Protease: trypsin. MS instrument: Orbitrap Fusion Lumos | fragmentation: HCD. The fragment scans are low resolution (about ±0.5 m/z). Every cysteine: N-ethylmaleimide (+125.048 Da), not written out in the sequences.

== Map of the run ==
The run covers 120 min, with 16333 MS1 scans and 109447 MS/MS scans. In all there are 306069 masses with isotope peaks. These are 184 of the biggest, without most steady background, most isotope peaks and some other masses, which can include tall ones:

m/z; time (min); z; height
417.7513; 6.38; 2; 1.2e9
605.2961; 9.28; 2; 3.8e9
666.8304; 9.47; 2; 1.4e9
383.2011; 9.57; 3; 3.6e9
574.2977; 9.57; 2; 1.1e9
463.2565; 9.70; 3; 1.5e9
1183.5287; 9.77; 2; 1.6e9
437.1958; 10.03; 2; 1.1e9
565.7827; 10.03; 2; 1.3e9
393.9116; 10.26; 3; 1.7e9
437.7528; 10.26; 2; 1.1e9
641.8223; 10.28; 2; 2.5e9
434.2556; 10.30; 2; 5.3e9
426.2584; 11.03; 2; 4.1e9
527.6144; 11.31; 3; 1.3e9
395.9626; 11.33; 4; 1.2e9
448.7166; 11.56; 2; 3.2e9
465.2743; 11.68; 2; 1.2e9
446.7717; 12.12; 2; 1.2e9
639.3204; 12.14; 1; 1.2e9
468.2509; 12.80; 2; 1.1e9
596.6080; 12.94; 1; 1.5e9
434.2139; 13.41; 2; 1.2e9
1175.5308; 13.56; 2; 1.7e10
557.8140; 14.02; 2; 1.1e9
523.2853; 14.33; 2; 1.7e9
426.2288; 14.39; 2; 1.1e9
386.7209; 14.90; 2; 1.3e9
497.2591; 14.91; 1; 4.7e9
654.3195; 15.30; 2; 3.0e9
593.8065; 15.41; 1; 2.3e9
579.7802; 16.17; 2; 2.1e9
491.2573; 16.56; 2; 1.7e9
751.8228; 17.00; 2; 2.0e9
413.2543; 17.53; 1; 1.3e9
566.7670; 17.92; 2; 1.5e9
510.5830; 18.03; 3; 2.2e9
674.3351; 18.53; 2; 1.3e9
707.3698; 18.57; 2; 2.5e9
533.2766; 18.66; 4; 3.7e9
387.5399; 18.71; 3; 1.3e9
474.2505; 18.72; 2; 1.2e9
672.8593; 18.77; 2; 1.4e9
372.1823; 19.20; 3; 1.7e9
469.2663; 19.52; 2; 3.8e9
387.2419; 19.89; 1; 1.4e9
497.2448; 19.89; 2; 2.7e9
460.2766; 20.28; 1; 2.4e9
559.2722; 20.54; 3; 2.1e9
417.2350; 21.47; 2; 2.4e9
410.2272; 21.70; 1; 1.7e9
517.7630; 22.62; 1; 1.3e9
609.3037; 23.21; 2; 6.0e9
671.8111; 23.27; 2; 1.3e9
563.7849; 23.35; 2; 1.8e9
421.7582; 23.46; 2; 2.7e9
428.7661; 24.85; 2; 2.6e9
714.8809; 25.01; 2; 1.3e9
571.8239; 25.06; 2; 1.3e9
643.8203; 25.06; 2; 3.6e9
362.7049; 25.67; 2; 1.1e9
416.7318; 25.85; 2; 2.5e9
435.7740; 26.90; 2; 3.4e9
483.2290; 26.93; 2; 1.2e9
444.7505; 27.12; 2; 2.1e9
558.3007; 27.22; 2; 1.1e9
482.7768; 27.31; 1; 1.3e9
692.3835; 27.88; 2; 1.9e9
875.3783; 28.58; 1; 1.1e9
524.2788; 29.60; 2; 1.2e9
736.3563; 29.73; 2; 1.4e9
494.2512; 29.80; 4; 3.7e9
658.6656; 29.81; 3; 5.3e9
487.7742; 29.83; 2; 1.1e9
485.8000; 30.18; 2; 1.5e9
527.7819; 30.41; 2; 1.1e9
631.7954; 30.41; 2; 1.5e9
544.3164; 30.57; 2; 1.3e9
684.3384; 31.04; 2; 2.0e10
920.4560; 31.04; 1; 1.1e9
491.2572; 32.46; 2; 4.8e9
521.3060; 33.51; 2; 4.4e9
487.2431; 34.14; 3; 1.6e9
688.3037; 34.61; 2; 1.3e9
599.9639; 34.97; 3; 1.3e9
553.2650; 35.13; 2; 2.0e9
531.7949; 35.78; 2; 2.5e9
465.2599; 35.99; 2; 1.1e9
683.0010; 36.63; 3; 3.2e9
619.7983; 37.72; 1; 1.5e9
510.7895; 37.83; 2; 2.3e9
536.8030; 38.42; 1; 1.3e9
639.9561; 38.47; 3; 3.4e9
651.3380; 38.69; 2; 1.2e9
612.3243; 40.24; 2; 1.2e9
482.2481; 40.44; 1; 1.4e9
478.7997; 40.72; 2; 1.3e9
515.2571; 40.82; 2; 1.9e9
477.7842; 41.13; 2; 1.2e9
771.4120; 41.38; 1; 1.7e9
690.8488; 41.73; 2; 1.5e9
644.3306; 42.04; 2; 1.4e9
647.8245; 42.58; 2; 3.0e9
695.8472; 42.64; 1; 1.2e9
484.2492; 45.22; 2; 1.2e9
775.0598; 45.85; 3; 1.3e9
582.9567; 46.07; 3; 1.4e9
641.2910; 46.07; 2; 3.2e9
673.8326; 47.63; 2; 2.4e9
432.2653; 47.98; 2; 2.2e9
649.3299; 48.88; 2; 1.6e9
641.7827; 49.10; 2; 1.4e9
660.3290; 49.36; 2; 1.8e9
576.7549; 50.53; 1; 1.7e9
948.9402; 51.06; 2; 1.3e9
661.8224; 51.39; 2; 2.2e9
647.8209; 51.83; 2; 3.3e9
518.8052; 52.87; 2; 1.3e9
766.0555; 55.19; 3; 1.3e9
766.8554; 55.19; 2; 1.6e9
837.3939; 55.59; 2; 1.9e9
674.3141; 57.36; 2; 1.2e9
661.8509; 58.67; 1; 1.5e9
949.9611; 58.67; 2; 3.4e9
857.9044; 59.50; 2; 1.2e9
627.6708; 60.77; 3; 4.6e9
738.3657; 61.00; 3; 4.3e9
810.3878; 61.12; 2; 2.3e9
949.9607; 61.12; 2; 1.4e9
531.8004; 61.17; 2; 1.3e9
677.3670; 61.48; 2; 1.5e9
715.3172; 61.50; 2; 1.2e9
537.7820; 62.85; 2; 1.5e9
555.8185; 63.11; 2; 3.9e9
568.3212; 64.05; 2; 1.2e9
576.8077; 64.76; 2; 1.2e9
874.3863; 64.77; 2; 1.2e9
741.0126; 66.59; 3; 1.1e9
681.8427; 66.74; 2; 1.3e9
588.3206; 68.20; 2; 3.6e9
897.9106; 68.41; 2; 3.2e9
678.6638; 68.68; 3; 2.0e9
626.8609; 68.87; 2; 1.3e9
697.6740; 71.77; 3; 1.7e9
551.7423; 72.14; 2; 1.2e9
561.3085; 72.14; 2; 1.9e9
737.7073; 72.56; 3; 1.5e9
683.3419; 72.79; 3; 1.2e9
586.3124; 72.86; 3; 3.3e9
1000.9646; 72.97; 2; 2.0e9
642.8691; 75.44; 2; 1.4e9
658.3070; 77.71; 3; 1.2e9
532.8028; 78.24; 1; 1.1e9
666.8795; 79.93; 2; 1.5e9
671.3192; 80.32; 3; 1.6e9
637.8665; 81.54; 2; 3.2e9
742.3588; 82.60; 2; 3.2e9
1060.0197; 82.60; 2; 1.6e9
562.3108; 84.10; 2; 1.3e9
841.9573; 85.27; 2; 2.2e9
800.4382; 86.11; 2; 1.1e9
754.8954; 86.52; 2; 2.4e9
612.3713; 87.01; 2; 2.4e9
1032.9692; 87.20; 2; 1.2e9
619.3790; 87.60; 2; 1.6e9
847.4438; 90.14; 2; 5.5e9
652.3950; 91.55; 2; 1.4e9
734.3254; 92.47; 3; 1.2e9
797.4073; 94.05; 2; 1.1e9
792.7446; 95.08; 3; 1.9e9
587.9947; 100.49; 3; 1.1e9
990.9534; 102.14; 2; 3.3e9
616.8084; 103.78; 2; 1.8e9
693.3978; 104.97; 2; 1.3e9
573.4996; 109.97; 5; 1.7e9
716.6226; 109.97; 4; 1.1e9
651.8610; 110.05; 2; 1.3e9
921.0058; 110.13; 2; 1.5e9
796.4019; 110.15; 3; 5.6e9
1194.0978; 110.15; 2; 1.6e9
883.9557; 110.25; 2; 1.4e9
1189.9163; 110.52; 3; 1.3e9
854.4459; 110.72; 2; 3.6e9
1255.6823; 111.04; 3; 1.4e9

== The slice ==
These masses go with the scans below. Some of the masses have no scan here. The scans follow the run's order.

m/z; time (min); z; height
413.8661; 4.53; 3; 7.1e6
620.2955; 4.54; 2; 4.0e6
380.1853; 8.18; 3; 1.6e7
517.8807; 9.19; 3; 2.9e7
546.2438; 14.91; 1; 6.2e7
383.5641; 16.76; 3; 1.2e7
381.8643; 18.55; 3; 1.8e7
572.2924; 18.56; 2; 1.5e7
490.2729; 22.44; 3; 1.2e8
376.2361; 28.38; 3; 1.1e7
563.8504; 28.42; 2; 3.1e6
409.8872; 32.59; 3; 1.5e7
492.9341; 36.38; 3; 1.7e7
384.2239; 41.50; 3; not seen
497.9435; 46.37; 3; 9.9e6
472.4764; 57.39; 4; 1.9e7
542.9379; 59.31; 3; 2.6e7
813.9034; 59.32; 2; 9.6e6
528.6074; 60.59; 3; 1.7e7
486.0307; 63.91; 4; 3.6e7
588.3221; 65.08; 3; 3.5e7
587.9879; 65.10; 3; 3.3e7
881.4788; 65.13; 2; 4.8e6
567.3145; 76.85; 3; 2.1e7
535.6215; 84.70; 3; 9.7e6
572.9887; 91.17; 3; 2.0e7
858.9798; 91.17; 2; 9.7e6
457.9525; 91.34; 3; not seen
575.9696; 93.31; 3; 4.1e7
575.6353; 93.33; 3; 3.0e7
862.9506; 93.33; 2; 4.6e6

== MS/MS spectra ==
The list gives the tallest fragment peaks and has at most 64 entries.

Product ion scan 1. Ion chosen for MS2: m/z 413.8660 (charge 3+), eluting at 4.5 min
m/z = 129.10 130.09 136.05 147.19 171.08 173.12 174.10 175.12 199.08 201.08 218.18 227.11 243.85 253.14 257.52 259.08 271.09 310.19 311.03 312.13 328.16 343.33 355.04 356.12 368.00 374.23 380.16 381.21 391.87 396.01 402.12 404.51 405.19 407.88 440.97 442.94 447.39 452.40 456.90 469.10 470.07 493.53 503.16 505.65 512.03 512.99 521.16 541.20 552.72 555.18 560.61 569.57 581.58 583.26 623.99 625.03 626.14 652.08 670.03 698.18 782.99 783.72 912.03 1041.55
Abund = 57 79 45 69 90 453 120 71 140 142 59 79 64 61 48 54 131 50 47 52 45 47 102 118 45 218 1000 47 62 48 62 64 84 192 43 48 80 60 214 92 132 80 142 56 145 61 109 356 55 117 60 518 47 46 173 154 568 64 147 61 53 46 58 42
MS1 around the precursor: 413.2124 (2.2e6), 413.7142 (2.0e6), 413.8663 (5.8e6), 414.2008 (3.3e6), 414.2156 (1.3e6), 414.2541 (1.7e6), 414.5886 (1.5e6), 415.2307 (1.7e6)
Interpretation: TPEELEADHAK
Chance of being right: 0.99
Also possible: none
Peaks accounted for: 380.16 y10^3; 569.57 y10^2; 541.20 y5; 456.90 b4 or y8^2; 407.88 prec-18^3; 670.03 y6; 512.03 b9^2 or y9-18^2; 201.08 y2-17; 199.08 b2; 470.07 y4; 271.09 y5^2; 521.16 y9^2; 355.04 y3; 171.08 a2; 328.16 b3

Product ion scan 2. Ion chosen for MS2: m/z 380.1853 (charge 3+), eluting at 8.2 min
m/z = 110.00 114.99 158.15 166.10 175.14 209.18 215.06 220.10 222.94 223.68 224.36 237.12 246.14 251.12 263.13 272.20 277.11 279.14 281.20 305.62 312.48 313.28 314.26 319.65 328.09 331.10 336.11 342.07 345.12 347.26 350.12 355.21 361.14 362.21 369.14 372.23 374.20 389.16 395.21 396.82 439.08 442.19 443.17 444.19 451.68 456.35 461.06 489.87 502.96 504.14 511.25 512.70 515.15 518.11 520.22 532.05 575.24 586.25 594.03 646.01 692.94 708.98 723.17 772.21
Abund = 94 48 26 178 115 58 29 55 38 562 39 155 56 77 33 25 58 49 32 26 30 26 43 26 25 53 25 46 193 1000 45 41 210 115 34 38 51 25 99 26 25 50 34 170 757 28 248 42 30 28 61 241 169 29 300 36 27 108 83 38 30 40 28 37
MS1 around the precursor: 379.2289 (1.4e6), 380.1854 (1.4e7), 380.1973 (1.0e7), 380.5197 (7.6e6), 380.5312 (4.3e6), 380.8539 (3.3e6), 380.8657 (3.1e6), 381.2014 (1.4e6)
Interpretation: VHLCDDRR
Chance of being right: 0.99
Also possible: none
Peaks accounted for: 347.26 b5^2 or y7^3; 451.68 y6^2; 223.68 y3^2; 520.22 y7^2; 166.10 y2^2; 237.12 b2; 175.14 y1; 395.21 y5^2; 110.00 imm H; 209.18 a2; 331.10 y2; 350.12 b3

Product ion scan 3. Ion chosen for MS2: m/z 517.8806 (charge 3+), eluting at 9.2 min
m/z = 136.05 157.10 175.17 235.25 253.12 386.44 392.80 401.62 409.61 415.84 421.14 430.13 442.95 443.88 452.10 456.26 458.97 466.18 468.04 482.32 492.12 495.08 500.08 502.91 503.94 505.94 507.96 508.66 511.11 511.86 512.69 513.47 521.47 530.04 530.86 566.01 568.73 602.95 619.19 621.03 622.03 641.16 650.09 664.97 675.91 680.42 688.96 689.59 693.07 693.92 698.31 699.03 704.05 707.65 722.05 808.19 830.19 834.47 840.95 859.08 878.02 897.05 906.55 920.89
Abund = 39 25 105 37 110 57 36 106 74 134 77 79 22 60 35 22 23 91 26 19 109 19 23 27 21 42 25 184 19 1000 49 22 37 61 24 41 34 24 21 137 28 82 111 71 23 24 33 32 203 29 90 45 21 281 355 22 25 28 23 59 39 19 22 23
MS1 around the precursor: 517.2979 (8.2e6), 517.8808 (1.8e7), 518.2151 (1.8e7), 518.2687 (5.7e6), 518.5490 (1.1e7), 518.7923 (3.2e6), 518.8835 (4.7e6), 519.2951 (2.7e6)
Interpretation: HDYNYHTEAMDR
Chance of being right: 0.99
Also possible: none
Peaks accounted for: 722.05 y6; 707.65 y11^2; 693.07 b5; 621.03 y5; 415.84 b6^2 or b3; 650.09 y10^2; 253.12 b2; 492.12 y4; 175.17 y1; 466.18 b7^2; 641.16 y10-18^2; 430.13 y7^2; 530.04 b4; 859.08 y7; 136.05 imm Y; 568.73 y9^2; 693.92 b5 isotope; 622.03 y5 isotope; 830.19 b6; 530.86 b4 isotope

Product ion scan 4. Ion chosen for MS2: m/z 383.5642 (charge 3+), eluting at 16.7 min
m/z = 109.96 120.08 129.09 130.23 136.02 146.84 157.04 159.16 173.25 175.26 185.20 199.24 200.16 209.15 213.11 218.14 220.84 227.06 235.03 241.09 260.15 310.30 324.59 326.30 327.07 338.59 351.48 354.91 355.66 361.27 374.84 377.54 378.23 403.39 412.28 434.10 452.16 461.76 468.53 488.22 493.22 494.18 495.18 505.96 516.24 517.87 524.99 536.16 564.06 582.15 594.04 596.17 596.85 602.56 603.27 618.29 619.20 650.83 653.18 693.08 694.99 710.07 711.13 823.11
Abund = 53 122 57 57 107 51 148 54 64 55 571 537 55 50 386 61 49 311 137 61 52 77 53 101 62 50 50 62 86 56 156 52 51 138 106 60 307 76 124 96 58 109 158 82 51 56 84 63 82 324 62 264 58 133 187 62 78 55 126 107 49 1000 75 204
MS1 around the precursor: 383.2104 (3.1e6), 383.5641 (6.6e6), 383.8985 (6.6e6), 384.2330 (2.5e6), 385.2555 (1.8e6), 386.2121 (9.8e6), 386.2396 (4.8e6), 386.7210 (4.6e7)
Interpretation: VLLINGSPHAK
Chance of being right: 0.99
Also possible: none
Peaks accounted for: 710.07 y7; 185.20 a2; 213.11 b2; 227.06 y4^2; 452.16 y4; 596.17 y6; 823.11 y8; 468.53 y9^2; 412.28 y8^2; 326.30 b3; 355.66 y7^2; 711.13 y7 isotope; 218.14 y2; 434.10 y4-18; 109.96 imm H

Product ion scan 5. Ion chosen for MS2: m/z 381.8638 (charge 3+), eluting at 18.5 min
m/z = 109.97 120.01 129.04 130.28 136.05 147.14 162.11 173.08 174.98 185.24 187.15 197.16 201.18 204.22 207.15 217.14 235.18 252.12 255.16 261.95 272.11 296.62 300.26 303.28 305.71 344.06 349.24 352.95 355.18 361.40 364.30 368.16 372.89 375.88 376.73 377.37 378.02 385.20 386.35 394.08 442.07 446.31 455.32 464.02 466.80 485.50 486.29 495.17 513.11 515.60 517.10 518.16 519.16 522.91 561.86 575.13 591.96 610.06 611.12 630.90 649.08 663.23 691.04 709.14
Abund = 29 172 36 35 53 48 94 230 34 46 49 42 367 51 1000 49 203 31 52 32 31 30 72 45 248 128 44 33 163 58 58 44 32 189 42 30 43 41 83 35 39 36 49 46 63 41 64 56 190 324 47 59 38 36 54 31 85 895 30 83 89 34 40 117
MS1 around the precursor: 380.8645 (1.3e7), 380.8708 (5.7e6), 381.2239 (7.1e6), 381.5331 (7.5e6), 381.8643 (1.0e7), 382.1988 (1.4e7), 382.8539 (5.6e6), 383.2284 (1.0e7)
Interpretation: SFSLVPHNDK
Chance of being right: 0.90
Also possible: none
Peaks accounted for: 207.15 a2; 610.06 y5; 305.71 y5^2; 513.11 y4; 120.01 imm F; 355.18 y6^2; 709.14 y6; 630.90 b6; 261.95 y2; 611.12 y5 isotope; 109.97 imm H

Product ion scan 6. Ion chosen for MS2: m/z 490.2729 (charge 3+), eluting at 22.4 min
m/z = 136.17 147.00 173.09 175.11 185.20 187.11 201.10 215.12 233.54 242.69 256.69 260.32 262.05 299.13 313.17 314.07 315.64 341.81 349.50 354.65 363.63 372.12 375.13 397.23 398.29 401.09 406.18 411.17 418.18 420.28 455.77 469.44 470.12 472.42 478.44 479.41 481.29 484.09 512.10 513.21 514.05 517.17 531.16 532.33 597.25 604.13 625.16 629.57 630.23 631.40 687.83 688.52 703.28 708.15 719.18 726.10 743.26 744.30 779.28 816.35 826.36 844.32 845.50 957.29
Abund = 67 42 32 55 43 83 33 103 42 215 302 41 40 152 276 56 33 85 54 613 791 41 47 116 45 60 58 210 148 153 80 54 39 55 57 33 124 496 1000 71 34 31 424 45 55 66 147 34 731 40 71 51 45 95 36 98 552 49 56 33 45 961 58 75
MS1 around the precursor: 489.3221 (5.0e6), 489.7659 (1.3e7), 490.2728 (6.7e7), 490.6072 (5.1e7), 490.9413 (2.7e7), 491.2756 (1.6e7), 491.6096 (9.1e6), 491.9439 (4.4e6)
Interpretation: RMSHITIVLNER
Chance of being right: 0.99
Also possible: none
Peaks accounted for: 512.10 b4; 844.32 y7; 363.63 b6^2; 630.23 y5; 354.65 b6-18^2; 743.26 y6; 531.16 y4; 256.69 b4^2; 313.17 b5^2; 242.69 b6^3; 411.17 b7-18^2; 420.28 b7^2; 418.18 y3; 625.16 b5; 726.10 b6; 708.15 b6-18; 845.50 y7 isotope; 175.11 y1; 744.30 y6 isotope; 375.13 b3; 532.33 y4 isotope; 826.36 y7-18; 372.12 y6^2; 631.40 y5 isotope

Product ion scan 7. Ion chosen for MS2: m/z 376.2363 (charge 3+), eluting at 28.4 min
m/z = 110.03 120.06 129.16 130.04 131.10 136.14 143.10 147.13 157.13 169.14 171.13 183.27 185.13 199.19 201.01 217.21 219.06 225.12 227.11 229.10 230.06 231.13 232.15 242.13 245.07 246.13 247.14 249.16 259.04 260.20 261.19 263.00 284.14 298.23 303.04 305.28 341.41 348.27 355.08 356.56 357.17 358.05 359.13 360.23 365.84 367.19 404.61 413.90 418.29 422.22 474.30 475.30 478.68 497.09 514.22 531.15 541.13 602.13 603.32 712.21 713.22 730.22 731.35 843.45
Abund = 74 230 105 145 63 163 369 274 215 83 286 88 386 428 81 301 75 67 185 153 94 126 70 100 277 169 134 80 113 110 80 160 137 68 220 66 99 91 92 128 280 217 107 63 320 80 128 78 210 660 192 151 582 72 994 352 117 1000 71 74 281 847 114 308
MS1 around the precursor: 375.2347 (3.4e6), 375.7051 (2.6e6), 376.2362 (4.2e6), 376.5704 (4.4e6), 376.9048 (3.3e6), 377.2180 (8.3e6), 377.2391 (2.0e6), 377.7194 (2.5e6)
Interpretation: VAIIQAIDRK
Chance of being right: 0.99
Also possible: none
Peaks accounted for: 602.13 y5; 514.22 y9^2; 730.22 y6; 422.22 y7^2; 478.68 y8^2; 199.19 b4^2; 143.10 a2; 531.15 y4; 365.84 y6^2; 843.45 y7; 171.13 b2; 147.13 y1; 303.04 y2; 418.29 y3; 263.00 b5^2; 130.04 y1-17; 284.14 b3; 731.35 y6 isotope; 355.08 b7^2; 712.21 y6-18; 603.32 y5 isotope

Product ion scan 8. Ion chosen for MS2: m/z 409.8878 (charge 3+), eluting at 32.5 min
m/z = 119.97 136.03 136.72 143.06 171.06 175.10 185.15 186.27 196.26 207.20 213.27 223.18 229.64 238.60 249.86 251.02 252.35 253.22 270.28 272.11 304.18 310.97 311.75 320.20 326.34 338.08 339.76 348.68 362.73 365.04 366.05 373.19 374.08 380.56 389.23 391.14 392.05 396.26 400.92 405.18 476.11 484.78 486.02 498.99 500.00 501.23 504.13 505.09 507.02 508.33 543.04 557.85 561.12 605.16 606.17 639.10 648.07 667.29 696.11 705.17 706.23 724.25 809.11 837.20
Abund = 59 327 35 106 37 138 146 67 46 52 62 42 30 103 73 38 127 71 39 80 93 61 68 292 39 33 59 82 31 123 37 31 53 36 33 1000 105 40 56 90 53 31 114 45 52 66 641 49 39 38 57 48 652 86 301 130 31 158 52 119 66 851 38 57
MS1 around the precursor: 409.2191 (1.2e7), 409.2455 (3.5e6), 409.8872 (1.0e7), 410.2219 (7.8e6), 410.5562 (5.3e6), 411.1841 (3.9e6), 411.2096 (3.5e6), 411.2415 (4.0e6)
Interpretation: LRFSYGLSER
Chance of being right: 0.99
Also possible: none
Peaks accounted for: 391.14 y3; 724.25 y6 or b6; 561.12 y5; 504.13 y4; 136.03 imm Y; 667.29 b5; 175.10 y1; 392.05 y3 isotope; 304.18 y2; 272.11 y5-18^2; 119.97 imm F; 374.08 y3-17; 505.09 y4 isotope; 557.85 y9^2; 389.23 a3

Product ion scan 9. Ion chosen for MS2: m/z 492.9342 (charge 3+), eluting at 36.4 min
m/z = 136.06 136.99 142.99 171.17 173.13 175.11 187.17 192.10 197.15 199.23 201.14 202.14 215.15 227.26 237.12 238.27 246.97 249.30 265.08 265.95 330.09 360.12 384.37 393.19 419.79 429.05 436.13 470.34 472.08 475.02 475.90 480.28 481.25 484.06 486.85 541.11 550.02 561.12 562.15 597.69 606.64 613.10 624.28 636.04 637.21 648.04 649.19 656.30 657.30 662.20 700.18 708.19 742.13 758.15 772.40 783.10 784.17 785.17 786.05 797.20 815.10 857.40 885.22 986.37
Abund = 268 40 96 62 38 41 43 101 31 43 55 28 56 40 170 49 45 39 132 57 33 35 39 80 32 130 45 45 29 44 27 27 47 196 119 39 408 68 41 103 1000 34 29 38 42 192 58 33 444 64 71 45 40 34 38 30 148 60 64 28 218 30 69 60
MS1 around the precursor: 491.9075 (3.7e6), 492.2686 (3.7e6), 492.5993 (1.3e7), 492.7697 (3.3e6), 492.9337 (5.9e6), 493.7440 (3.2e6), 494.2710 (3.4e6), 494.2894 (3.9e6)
Interpretation: YTLLEAHSATTLR picked at isotope +1
Chance of being right: 0.99
Also possible: none
Peaks accounted for: 606.64 y11^2; 657.30 y12^2; 550.02 y10^2; 484.06 y9-18^2; 648.04 y6; 265.08 b2; 429.05 y8^2; 486.85 prec-18^3; 597.69 y11-17^2 or y11-18^2; 393.19 y7^2; 561.12 y5; 986.37 b9; 649.19 y6 isotope; 246.97 b2-18; 472.08 y4-18

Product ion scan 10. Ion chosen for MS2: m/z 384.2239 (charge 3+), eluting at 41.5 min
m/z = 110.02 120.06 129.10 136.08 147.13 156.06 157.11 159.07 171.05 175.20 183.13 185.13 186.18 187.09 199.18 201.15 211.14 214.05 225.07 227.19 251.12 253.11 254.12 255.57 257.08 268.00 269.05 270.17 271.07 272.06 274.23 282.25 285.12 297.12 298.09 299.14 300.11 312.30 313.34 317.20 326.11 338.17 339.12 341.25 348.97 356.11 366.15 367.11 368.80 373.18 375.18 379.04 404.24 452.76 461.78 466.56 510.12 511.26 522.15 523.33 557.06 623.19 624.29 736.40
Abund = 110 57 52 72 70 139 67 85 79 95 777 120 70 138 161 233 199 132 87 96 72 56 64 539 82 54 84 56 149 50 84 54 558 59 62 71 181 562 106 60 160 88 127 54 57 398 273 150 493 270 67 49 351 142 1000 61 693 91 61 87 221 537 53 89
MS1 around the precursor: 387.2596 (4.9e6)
Interpretation: EVDAIIHVVR
Chance of being right: 0.99
Also possible: none
Peaks accounted for: 461.78 y8^2; 510.12 y4; 312.30 y5^2; 255.57 b5-18^2 or y4^2; 623.19 y5; 368.80 y6^2; 404.24 y7^2; 373.18 y3; 187.09 y3^2; 110.02 imm H; 175.20 y1; 736.40 y6; 274.23 y2; 257.08 y2-17; 624.29 y5 isotope

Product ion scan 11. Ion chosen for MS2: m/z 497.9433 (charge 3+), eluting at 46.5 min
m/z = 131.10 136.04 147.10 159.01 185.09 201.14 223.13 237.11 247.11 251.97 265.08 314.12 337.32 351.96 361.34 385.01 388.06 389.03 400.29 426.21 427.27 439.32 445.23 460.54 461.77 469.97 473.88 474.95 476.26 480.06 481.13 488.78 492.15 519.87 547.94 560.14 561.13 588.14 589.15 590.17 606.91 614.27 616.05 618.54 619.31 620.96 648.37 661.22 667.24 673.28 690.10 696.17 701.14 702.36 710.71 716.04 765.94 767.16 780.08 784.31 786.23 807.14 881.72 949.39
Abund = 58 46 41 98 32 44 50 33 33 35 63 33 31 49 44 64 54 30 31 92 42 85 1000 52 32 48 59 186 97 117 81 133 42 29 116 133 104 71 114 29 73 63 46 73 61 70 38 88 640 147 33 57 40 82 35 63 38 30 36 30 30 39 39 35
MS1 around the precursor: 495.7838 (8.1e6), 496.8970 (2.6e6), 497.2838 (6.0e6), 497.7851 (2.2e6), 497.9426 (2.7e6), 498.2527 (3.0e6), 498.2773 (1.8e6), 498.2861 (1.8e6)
Interpretation: ASPDTAYIISGLRK
Chance of being right: 0.99
Also possible: none
Peaks accounted for: 445.23 y12^3; 667.24 y12^2; 474.95 y8^2; 673.28 y6 or b13^2; 560.14 y5; 159.01 b2; 439.32 y12-18^3; 702.36 y13-17^2 or y13-18^2; 136.04 imm Y; 147.10 y1; 949.39 y8

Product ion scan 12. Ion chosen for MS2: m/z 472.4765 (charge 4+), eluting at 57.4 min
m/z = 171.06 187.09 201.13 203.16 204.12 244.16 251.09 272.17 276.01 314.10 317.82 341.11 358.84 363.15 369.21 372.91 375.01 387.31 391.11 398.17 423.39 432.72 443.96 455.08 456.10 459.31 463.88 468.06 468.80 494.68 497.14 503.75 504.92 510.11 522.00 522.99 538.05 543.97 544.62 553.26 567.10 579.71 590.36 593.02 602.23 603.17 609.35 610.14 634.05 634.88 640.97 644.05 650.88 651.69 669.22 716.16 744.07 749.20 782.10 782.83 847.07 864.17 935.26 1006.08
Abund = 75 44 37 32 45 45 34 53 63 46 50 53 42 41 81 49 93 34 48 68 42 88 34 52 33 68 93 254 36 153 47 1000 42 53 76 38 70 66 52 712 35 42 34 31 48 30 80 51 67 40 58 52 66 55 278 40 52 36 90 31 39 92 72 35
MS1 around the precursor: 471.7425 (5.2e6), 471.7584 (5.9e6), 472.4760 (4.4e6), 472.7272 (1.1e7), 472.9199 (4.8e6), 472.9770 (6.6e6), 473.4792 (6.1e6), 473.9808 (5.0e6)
Interpretation: FMDAGFIVAADDHVGHGK
Chance of being right: 0.99
Also possible: none
Peaks accounted for: 503.75 y10^2; 553.26 y11^2; 669.22 b6; 494.68 y10-18^2; 375.01 y7^2; 864.17 y8; 782.10 b7; 432.72 y8^2; 369.21 y11^3; 522.00 b5; 935.26 y9; 398.17 y4; 634.05 y6; 341.11 y3; 497.14 y5; 749.20 y7

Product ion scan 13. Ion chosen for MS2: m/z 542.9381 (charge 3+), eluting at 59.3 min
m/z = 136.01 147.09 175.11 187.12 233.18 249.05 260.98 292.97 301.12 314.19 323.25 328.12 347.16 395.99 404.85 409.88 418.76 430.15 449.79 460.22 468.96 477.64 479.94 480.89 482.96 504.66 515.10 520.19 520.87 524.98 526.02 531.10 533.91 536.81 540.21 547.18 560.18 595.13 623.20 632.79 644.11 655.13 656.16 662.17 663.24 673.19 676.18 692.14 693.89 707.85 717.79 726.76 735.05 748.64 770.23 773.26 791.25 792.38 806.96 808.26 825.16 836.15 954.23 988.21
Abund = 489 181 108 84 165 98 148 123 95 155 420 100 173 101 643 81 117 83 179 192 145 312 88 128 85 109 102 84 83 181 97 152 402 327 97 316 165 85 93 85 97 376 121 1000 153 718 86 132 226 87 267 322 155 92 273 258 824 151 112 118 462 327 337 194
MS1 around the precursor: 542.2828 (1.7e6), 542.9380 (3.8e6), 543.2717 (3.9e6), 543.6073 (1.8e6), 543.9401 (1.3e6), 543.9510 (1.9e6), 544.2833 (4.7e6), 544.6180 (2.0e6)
Interpretation: SSFHTLYEDSLSLK
Chance of being right: 0.99
Also possible: none
Peaks accounted for: 662.17 y6; 791.25 y7; 673.19 b6; 136.01 imm Y; 533.91 y9^2; 655.13 b6-18; 954.23 y8; 836.15 b7; 536.81 prec-18^3; 726.76 y12^2; 547.18 y5; 477.64 y8^2; 770.23 y13^2; 460.22 y4; 147.09 y1; 347.16 y3; 560.18 b5; 663.24 y6 isotope; 792.38 y7 isotope; 656.16 b6-18 isotope; 418.76 b7^2; 175.11 b2; 395.99 y7^2; 482.96 b8^2

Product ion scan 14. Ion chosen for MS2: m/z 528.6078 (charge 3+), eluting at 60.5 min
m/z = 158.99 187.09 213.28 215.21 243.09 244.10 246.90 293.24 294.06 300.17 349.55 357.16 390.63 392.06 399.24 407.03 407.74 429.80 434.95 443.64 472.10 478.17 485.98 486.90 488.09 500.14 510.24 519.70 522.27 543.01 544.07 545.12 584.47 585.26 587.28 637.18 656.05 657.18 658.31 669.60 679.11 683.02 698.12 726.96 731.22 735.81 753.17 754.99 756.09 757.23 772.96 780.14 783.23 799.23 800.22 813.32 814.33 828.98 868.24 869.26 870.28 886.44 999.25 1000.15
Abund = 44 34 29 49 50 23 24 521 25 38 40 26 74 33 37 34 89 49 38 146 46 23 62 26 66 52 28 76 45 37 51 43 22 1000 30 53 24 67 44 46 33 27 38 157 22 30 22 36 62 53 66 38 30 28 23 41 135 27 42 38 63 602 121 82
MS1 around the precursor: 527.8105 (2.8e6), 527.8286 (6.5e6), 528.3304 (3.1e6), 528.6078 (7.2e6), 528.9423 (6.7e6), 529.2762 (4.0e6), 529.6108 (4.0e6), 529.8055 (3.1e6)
Interpretation: MDDKPGELIPAELR
Chance of being right: 0.99
Also possible: none
Peaks accounted for: 585.26 y5; 886.44 b8; 293.24 y5^2; 726.96 y13^2; 443.64 b8^2; 999.25 b9; 1000.15 b9 isotope; 488.09 y4; 500.14 b9^2; 698.12 y6; 246.90 b2

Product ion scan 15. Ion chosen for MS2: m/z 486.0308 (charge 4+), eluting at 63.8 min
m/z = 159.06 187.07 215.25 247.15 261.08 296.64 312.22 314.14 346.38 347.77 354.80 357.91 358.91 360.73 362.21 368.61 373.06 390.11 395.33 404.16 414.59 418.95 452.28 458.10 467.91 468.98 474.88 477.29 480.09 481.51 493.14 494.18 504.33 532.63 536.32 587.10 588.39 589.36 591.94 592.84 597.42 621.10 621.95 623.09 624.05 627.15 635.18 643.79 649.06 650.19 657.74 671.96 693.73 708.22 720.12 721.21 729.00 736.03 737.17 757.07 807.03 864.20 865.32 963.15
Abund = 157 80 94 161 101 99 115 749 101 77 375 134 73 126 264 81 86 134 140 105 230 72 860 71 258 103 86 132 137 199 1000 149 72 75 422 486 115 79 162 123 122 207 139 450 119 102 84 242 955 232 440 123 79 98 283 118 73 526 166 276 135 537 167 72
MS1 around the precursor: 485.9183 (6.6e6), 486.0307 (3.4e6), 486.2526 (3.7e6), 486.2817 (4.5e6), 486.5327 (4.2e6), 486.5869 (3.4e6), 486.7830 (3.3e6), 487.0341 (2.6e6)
Interpretation: RTTIDLGIHGLHPELIR
Chance of being right: 0.99
Also possible: none
Peaks accounted for: 649.06 b12-18^2; 452.28 y12^3; 314.14 y5^2; 587.10 b5; 657.74 b12^2; 536.32 y9^2; 467.91 y8^2; 532.63 b10^2; 504.33 b9^2

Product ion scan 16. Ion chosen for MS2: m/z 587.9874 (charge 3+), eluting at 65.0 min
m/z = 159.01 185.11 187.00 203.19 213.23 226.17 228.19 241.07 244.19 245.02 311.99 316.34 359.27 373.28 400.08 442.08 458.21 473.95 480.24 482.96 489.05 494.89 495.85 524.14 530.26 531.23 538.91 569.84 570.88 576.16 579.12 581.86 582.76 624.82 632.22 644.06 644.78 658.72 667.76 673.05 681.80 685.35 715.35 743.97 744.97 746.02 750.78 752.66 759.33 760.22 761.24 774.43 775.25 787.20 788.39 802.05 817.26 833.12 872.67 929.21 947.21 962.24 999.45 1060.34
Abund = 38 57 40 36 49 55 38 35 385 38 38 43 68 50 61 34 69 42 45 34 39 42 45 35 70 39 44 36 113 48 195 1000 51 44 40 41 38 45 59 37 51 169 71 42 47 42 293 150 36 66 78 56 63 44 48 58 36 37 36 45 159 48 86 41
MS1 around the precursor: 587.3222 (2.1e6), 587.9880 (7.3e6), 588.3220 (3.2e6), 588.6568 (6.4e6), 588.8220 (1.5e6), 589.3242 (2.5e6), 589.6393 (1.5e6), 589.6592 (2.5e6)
Interpretation: QEAAIHISNLNLVDPK
Chance of being right: 0.99
Also possible: none
Peaks accounted for: 581.86 prec-18^3; 244.19 y2; 750.78 b14-18^2; 685.35 y6; 752.66 y14^2; 999.45 y9; 458.21 y4; 359.27 y3; 400.08 b4; 681.80 y12^2; 241.07 b2-17

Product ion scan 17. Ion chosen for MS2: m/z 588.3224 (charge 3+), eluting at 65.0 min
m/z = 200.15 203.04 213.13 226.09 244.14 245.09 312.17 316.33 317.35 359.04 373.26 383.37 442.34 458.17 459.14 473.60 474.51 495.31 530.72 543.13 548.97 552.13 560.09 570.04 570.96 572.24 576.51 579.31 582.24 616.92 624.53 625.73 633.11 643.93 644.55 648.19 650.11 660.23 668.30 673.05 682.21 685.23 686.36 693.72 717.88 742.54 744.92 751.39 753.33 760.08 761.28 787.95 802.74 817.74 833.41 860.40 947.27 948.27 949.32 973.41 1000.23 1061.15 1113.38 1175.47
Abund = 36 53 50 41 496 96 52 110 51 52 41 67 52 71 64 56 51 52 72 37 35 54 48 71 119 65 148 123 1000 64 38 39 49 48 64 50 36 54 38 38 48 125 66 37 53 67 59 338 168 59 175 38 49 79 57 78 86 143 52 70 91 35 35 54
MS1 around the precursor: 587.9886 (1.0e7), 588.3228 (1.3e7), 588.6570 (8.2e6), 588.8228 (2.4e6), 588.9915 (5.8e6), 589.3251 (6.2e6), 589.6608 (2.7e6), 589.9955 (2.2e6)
Interpretation: QEAAIHISNLNLVDPK picked at isotope +1
Chance of being right: 0.80
Also possible: QEAAIHISN[Deamidated]LNLVDPK (0.15)
A deamidated peptide is hard to tell from a heavier isotope of the unmodified one.
Peaks accounted for (top candidate): 582.24 prec-18^3; 244.14 y2; 751.39 b14-17^2 or b14-18^2; 753.33 y14^2; 685.23 y6; 570.96 y5; 947.27 b9-17; 458.17 y4; 686.36 y6 isotope; 359.04 y3; 226.09 y2-18; 668.30 y6-17; 650.11 b6

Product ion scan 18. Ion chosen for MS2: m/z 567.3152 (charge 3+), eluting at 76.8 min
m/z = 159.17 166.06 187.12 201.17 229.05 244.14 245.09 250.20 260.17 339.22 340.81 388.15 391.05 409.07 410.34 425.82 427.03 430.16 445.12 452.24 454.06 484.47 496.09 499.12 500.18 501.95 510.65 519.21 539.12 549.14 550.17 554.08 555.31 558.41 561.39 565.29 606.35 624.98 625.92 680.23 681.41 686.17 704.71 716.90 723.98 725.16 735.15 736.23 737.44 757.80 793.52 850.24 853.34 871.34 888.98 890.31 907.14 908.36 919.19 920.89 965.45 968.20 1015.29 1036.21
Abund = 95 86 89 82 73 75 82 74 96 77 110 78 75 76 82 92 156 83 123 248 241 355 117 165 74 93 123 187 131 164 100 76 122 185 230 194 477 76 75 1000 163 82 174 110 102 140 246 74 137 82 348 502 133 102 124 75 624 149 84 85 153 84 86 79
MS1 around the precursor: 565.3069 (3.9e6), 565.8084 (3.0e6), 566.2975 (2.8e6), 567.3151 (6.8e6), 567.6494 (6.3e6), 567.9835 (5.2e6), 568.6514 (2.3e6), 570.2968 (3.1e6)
Interpretation: KPIIIDIGDESMQLK
Chance of being right: 0.99
Also possible: none
Peaks accounted for: 680.23 b6; 907.14 y8; 850.24 y7; 606.35 y5; 793.52 b7; 452.24 b4; 735.15 y6; 454.06 y8^2; 561.39 prec-18^3; 565.29 b5; 519.21 y4; 965.45 b9; 510.65 y9^2; 340.81 b6^2; 260.17 y2; 425.82 y7^2 or b8^2; 388.15 y3; 339.22 b3; 624.98 y11^2; 890.31 y8-17; 736.23 y6 isotope

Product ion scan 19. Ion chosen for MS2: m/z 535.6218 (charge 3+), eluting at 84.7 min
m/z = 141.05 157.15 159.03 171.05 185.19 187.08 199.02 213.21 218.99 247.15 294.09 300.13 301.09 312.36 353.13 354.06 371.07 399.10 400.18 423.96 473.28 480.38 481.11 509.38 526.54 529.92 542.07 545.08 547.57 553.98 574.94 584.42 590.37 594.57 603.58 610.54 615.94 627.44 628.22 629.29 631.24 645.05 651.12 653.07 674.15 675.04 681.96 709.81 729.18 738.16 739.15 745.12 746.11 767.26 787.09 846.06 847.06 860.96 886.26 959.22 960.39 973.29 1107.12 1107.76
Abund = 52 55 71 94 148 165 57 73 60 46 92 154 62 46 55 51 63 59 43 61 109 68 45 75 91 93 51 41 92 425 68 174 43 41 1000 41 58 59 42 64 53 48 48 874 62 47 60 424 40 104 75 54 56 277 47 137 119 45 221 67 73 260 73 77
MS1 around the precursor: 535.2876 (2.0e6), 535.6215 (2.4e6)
Interpretation: ADIVVFLTAHNEFK picked at isotope +1
Chance of being right: 0.99
Also possible: none
Peaks accounted for: 603.58 y10^2; 653.07 y11^2; 553.98 y9^2; 709.81 y12^2; 767.26 y13^2; 187.08 b2; 300.13 b3; 473.28 y12^3; 294.09 y2; 159.03 a2; 674.15 y5; 423.96 y7^2; 399.10 b4

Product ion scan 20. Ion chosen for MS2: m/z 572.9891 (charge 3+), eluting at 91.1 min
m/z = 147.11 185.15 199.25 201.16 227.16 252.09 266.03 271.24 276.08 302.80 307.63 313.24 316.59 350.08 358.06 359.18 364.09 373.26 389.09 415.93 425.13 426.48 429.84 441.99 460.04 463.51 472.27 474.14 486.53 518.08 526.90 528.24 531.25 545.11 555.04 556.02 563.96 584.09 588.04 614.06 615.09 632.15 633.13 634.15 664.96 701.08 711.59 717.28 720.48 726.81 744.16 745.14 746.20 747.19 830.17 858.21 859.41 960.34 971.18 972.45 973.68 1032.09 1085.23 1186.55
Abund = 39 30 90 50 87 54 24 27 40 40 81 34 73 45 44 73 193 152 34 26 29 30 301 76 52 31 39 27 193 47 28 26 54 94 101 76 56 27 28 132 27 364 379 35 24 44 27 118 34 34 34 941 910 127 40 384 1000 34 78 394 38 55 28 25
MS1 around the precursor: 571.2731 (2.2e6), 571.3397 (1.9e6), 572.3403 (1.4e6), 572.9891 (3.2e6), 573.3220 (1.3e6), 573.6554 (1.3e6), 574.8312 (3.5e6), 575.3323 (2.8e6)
Interpretation: RNPYTIILLDEIEK
Chance of being right: 0.99
Also possible: none
Peaks accounted for: 859.41 y7; 745.14 b6; 972.45 y8; 858.21 b7; 633.13 y5; 632.15 b5; 429.84 b7^2; 364.09 b6-18^2; 486.53 y8^2 or b8^2; 373.26 b6^2; 614.06 b5-18; 717.28 a6; 307.63 b5-18^2; 531.25 b4; 518.08 y4; 350.08 b3-18; 276.08 y2; 147.11 y1; 634.15 y5 isotope; 389.09 y3; 1186.55 y10; 266.03 b4^2; 664.96 b11^2

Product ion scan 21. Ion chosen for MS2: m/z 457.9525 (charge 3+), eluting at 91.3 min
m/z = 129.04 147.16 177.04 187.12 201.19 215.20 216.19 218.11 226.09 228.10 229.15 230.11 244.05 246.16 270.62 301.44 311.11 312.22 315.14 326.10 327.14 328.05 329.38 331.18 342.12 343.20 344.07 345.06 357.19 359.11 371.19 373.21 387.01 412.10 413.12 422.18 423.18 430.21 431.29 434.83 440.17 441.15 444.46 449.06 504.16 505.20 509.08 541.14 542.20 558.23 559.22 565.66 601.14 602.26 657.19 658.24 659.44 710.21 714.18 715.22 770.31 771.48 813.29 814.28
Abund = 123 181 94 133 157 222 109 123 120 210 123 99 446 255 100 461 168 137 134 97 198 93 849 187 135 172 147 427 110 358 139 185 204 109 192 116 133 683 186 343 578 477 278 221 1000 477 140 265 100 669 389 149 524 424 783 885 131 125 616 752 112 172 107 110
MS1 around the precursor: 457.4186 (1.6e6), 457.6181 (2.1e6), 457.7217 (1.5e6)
Interpretation: KFDIPIVQVIAK picked at isotope +1
Chance of being right: 0.99
Also possible: none
Peaks accounted for: 504.16 b4; 329.38 y6^2; 657.19 y6; 430.21 y4; 558.23 y5; 714.18 b6; 601.14 b5; 413.12 y4-17; 331.18 y3; 431.29 y4 isotope; 147.16 y1; 218.11 y2; 770.31 y7; 813.29 b7

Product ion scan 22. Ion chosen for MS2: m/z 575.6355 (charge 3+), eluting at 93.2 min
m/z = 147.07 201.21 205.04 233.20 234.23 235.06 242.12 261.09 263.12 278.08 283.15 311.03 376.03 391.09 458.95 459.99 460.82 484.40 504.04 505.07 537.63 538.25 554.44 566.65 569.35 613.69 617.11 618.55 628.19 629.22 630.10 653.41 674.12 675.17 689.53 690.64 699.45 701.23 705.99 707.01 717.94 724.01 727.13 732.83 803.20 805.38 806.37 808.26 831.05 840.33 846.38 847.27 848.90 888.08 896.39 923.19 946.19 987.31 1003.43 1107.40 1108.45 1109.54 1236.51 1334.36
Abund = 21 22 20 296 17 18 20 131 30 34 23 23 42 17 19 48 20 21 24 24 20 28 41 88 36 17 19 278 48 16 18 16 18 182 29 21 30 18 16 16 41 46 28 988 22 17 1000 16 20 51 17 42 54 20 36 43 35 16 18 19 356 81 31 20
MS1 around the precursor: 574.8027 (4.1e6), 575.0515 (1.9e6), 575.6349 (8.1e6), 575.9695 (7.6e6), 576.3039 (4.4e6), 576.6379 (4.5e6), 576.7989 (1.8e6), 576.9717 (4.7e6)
Interpretation: IFDIKPDYDLNIMK
Chance of being right: 0.99
Also possible: none
Peaks accounted for: 806.37 y13^2; 732.83 y12^2; 1108.45 y9; 233.20 a2; 618.55 y10^2; 675.17 y11^2; 261.09 b2; 1109.54 y9 isotope; 376.03 b3; 554.44 b9^2; 896.39 y7; 278.08 y2; 1236.51 y10; 147.07 y1

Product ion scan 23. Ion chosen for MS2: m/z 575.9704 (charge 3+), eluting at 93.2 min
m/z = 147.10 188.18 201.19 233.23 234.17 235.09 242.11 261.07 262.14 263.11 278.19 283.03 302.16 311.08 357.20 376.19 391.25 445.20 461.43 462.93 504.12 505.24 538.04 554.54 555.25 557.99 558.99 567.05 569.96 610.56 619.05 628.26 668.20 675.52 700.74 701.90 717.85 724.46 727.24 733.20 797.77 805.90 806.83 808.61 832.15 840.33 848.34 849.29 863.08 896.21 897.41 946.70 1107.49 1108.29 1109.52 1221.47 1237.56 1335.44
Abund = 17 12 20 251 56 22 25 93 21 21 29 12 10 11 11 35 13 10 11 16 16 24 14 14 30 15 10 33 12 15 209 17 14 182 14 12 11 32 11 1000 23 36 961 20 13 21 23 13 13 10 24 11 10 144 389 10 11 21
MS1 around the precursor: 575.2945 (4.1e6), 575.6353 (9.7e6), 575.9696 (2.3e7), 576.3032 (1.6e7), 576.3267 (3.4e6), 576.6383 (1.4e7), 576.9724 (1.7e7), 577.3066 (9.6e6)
Interpretation: IFDIKPDYDLNIMK picked at isotope +1
Chance of being right: 0.98
Also possible: none
Peaks accounted for: 733.20 y6 or y12^2; 806.83 y13^2; 233.23 a2; 619.05 y10^2; 675.52 y11^2; 1108.29 y9; 261.07 b2; 376.19 b3; 555.25 y9^2; 278.19 y2; 505.24 y4

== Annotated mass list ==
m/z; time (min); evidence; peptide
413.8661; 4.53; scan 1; TPEELEADHAK
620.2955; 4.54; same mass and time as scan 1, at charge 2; TPEELEADHAK
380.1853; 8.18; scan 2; VHLCDDRR
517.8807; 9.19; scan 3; HDYNYHTEAMDR
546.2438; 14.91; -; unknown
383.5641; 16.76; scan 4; VLLINGSPHAK
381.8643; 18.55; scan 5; SFSLVPHNDK
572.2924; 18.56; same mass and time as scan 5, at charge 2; SFSLVPHNDK
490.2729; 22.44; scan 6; RMSHITIVLNER
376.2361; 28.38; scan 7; VAIIQAIDRK
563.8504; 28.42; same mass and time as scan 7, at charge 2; VAIIQAIDRK
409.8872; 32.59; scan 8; LRFSYGLSER
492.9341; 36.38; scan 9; YTLLEAHSATTLR picked at isotope +1
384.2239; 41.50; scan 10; EVDAIIHVVR
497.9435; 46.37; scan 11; ASPDTAYIISGLRK
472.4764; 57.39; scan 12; FMDAGFIVAADDHVGHGK
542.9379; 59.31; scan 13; SSFHTLYEDSLSLK
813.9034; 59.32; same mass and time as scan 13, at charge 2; SSFHTLYEDSLSLK
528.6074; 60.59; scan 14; MDDKPGELIPAELR
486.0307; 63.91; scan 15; RTTIDLGIHGLHPELIR
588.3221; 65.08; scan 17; QEAAIHISNLNLVDPK picked at isotope +1 (uncertain)
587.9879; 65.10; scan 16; QEAAIHISNLNLVDPK
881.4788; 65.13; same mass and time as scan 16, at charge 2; QEAAIHISNLNLVDPK
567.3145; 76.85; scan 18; KPIIIDIGDESMQLK
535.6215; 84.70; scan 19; ADIVVFLTAHNEFK picked at isotope +1
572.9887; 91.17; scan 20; RNPYTIILLDEIEK
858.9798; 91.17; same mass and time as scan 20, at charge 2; RNPYTIILLDEIEK
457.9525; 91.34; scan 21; KFDIPIVQVIAK picked at isotope +1
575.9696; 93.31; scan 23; IFDIKPDYDLNIMK picked at isotope +1
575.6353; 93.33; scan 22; IFDIKPDYDLNIMK
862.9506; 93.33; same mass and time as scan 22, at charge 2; IFDIKPDYDLNIMK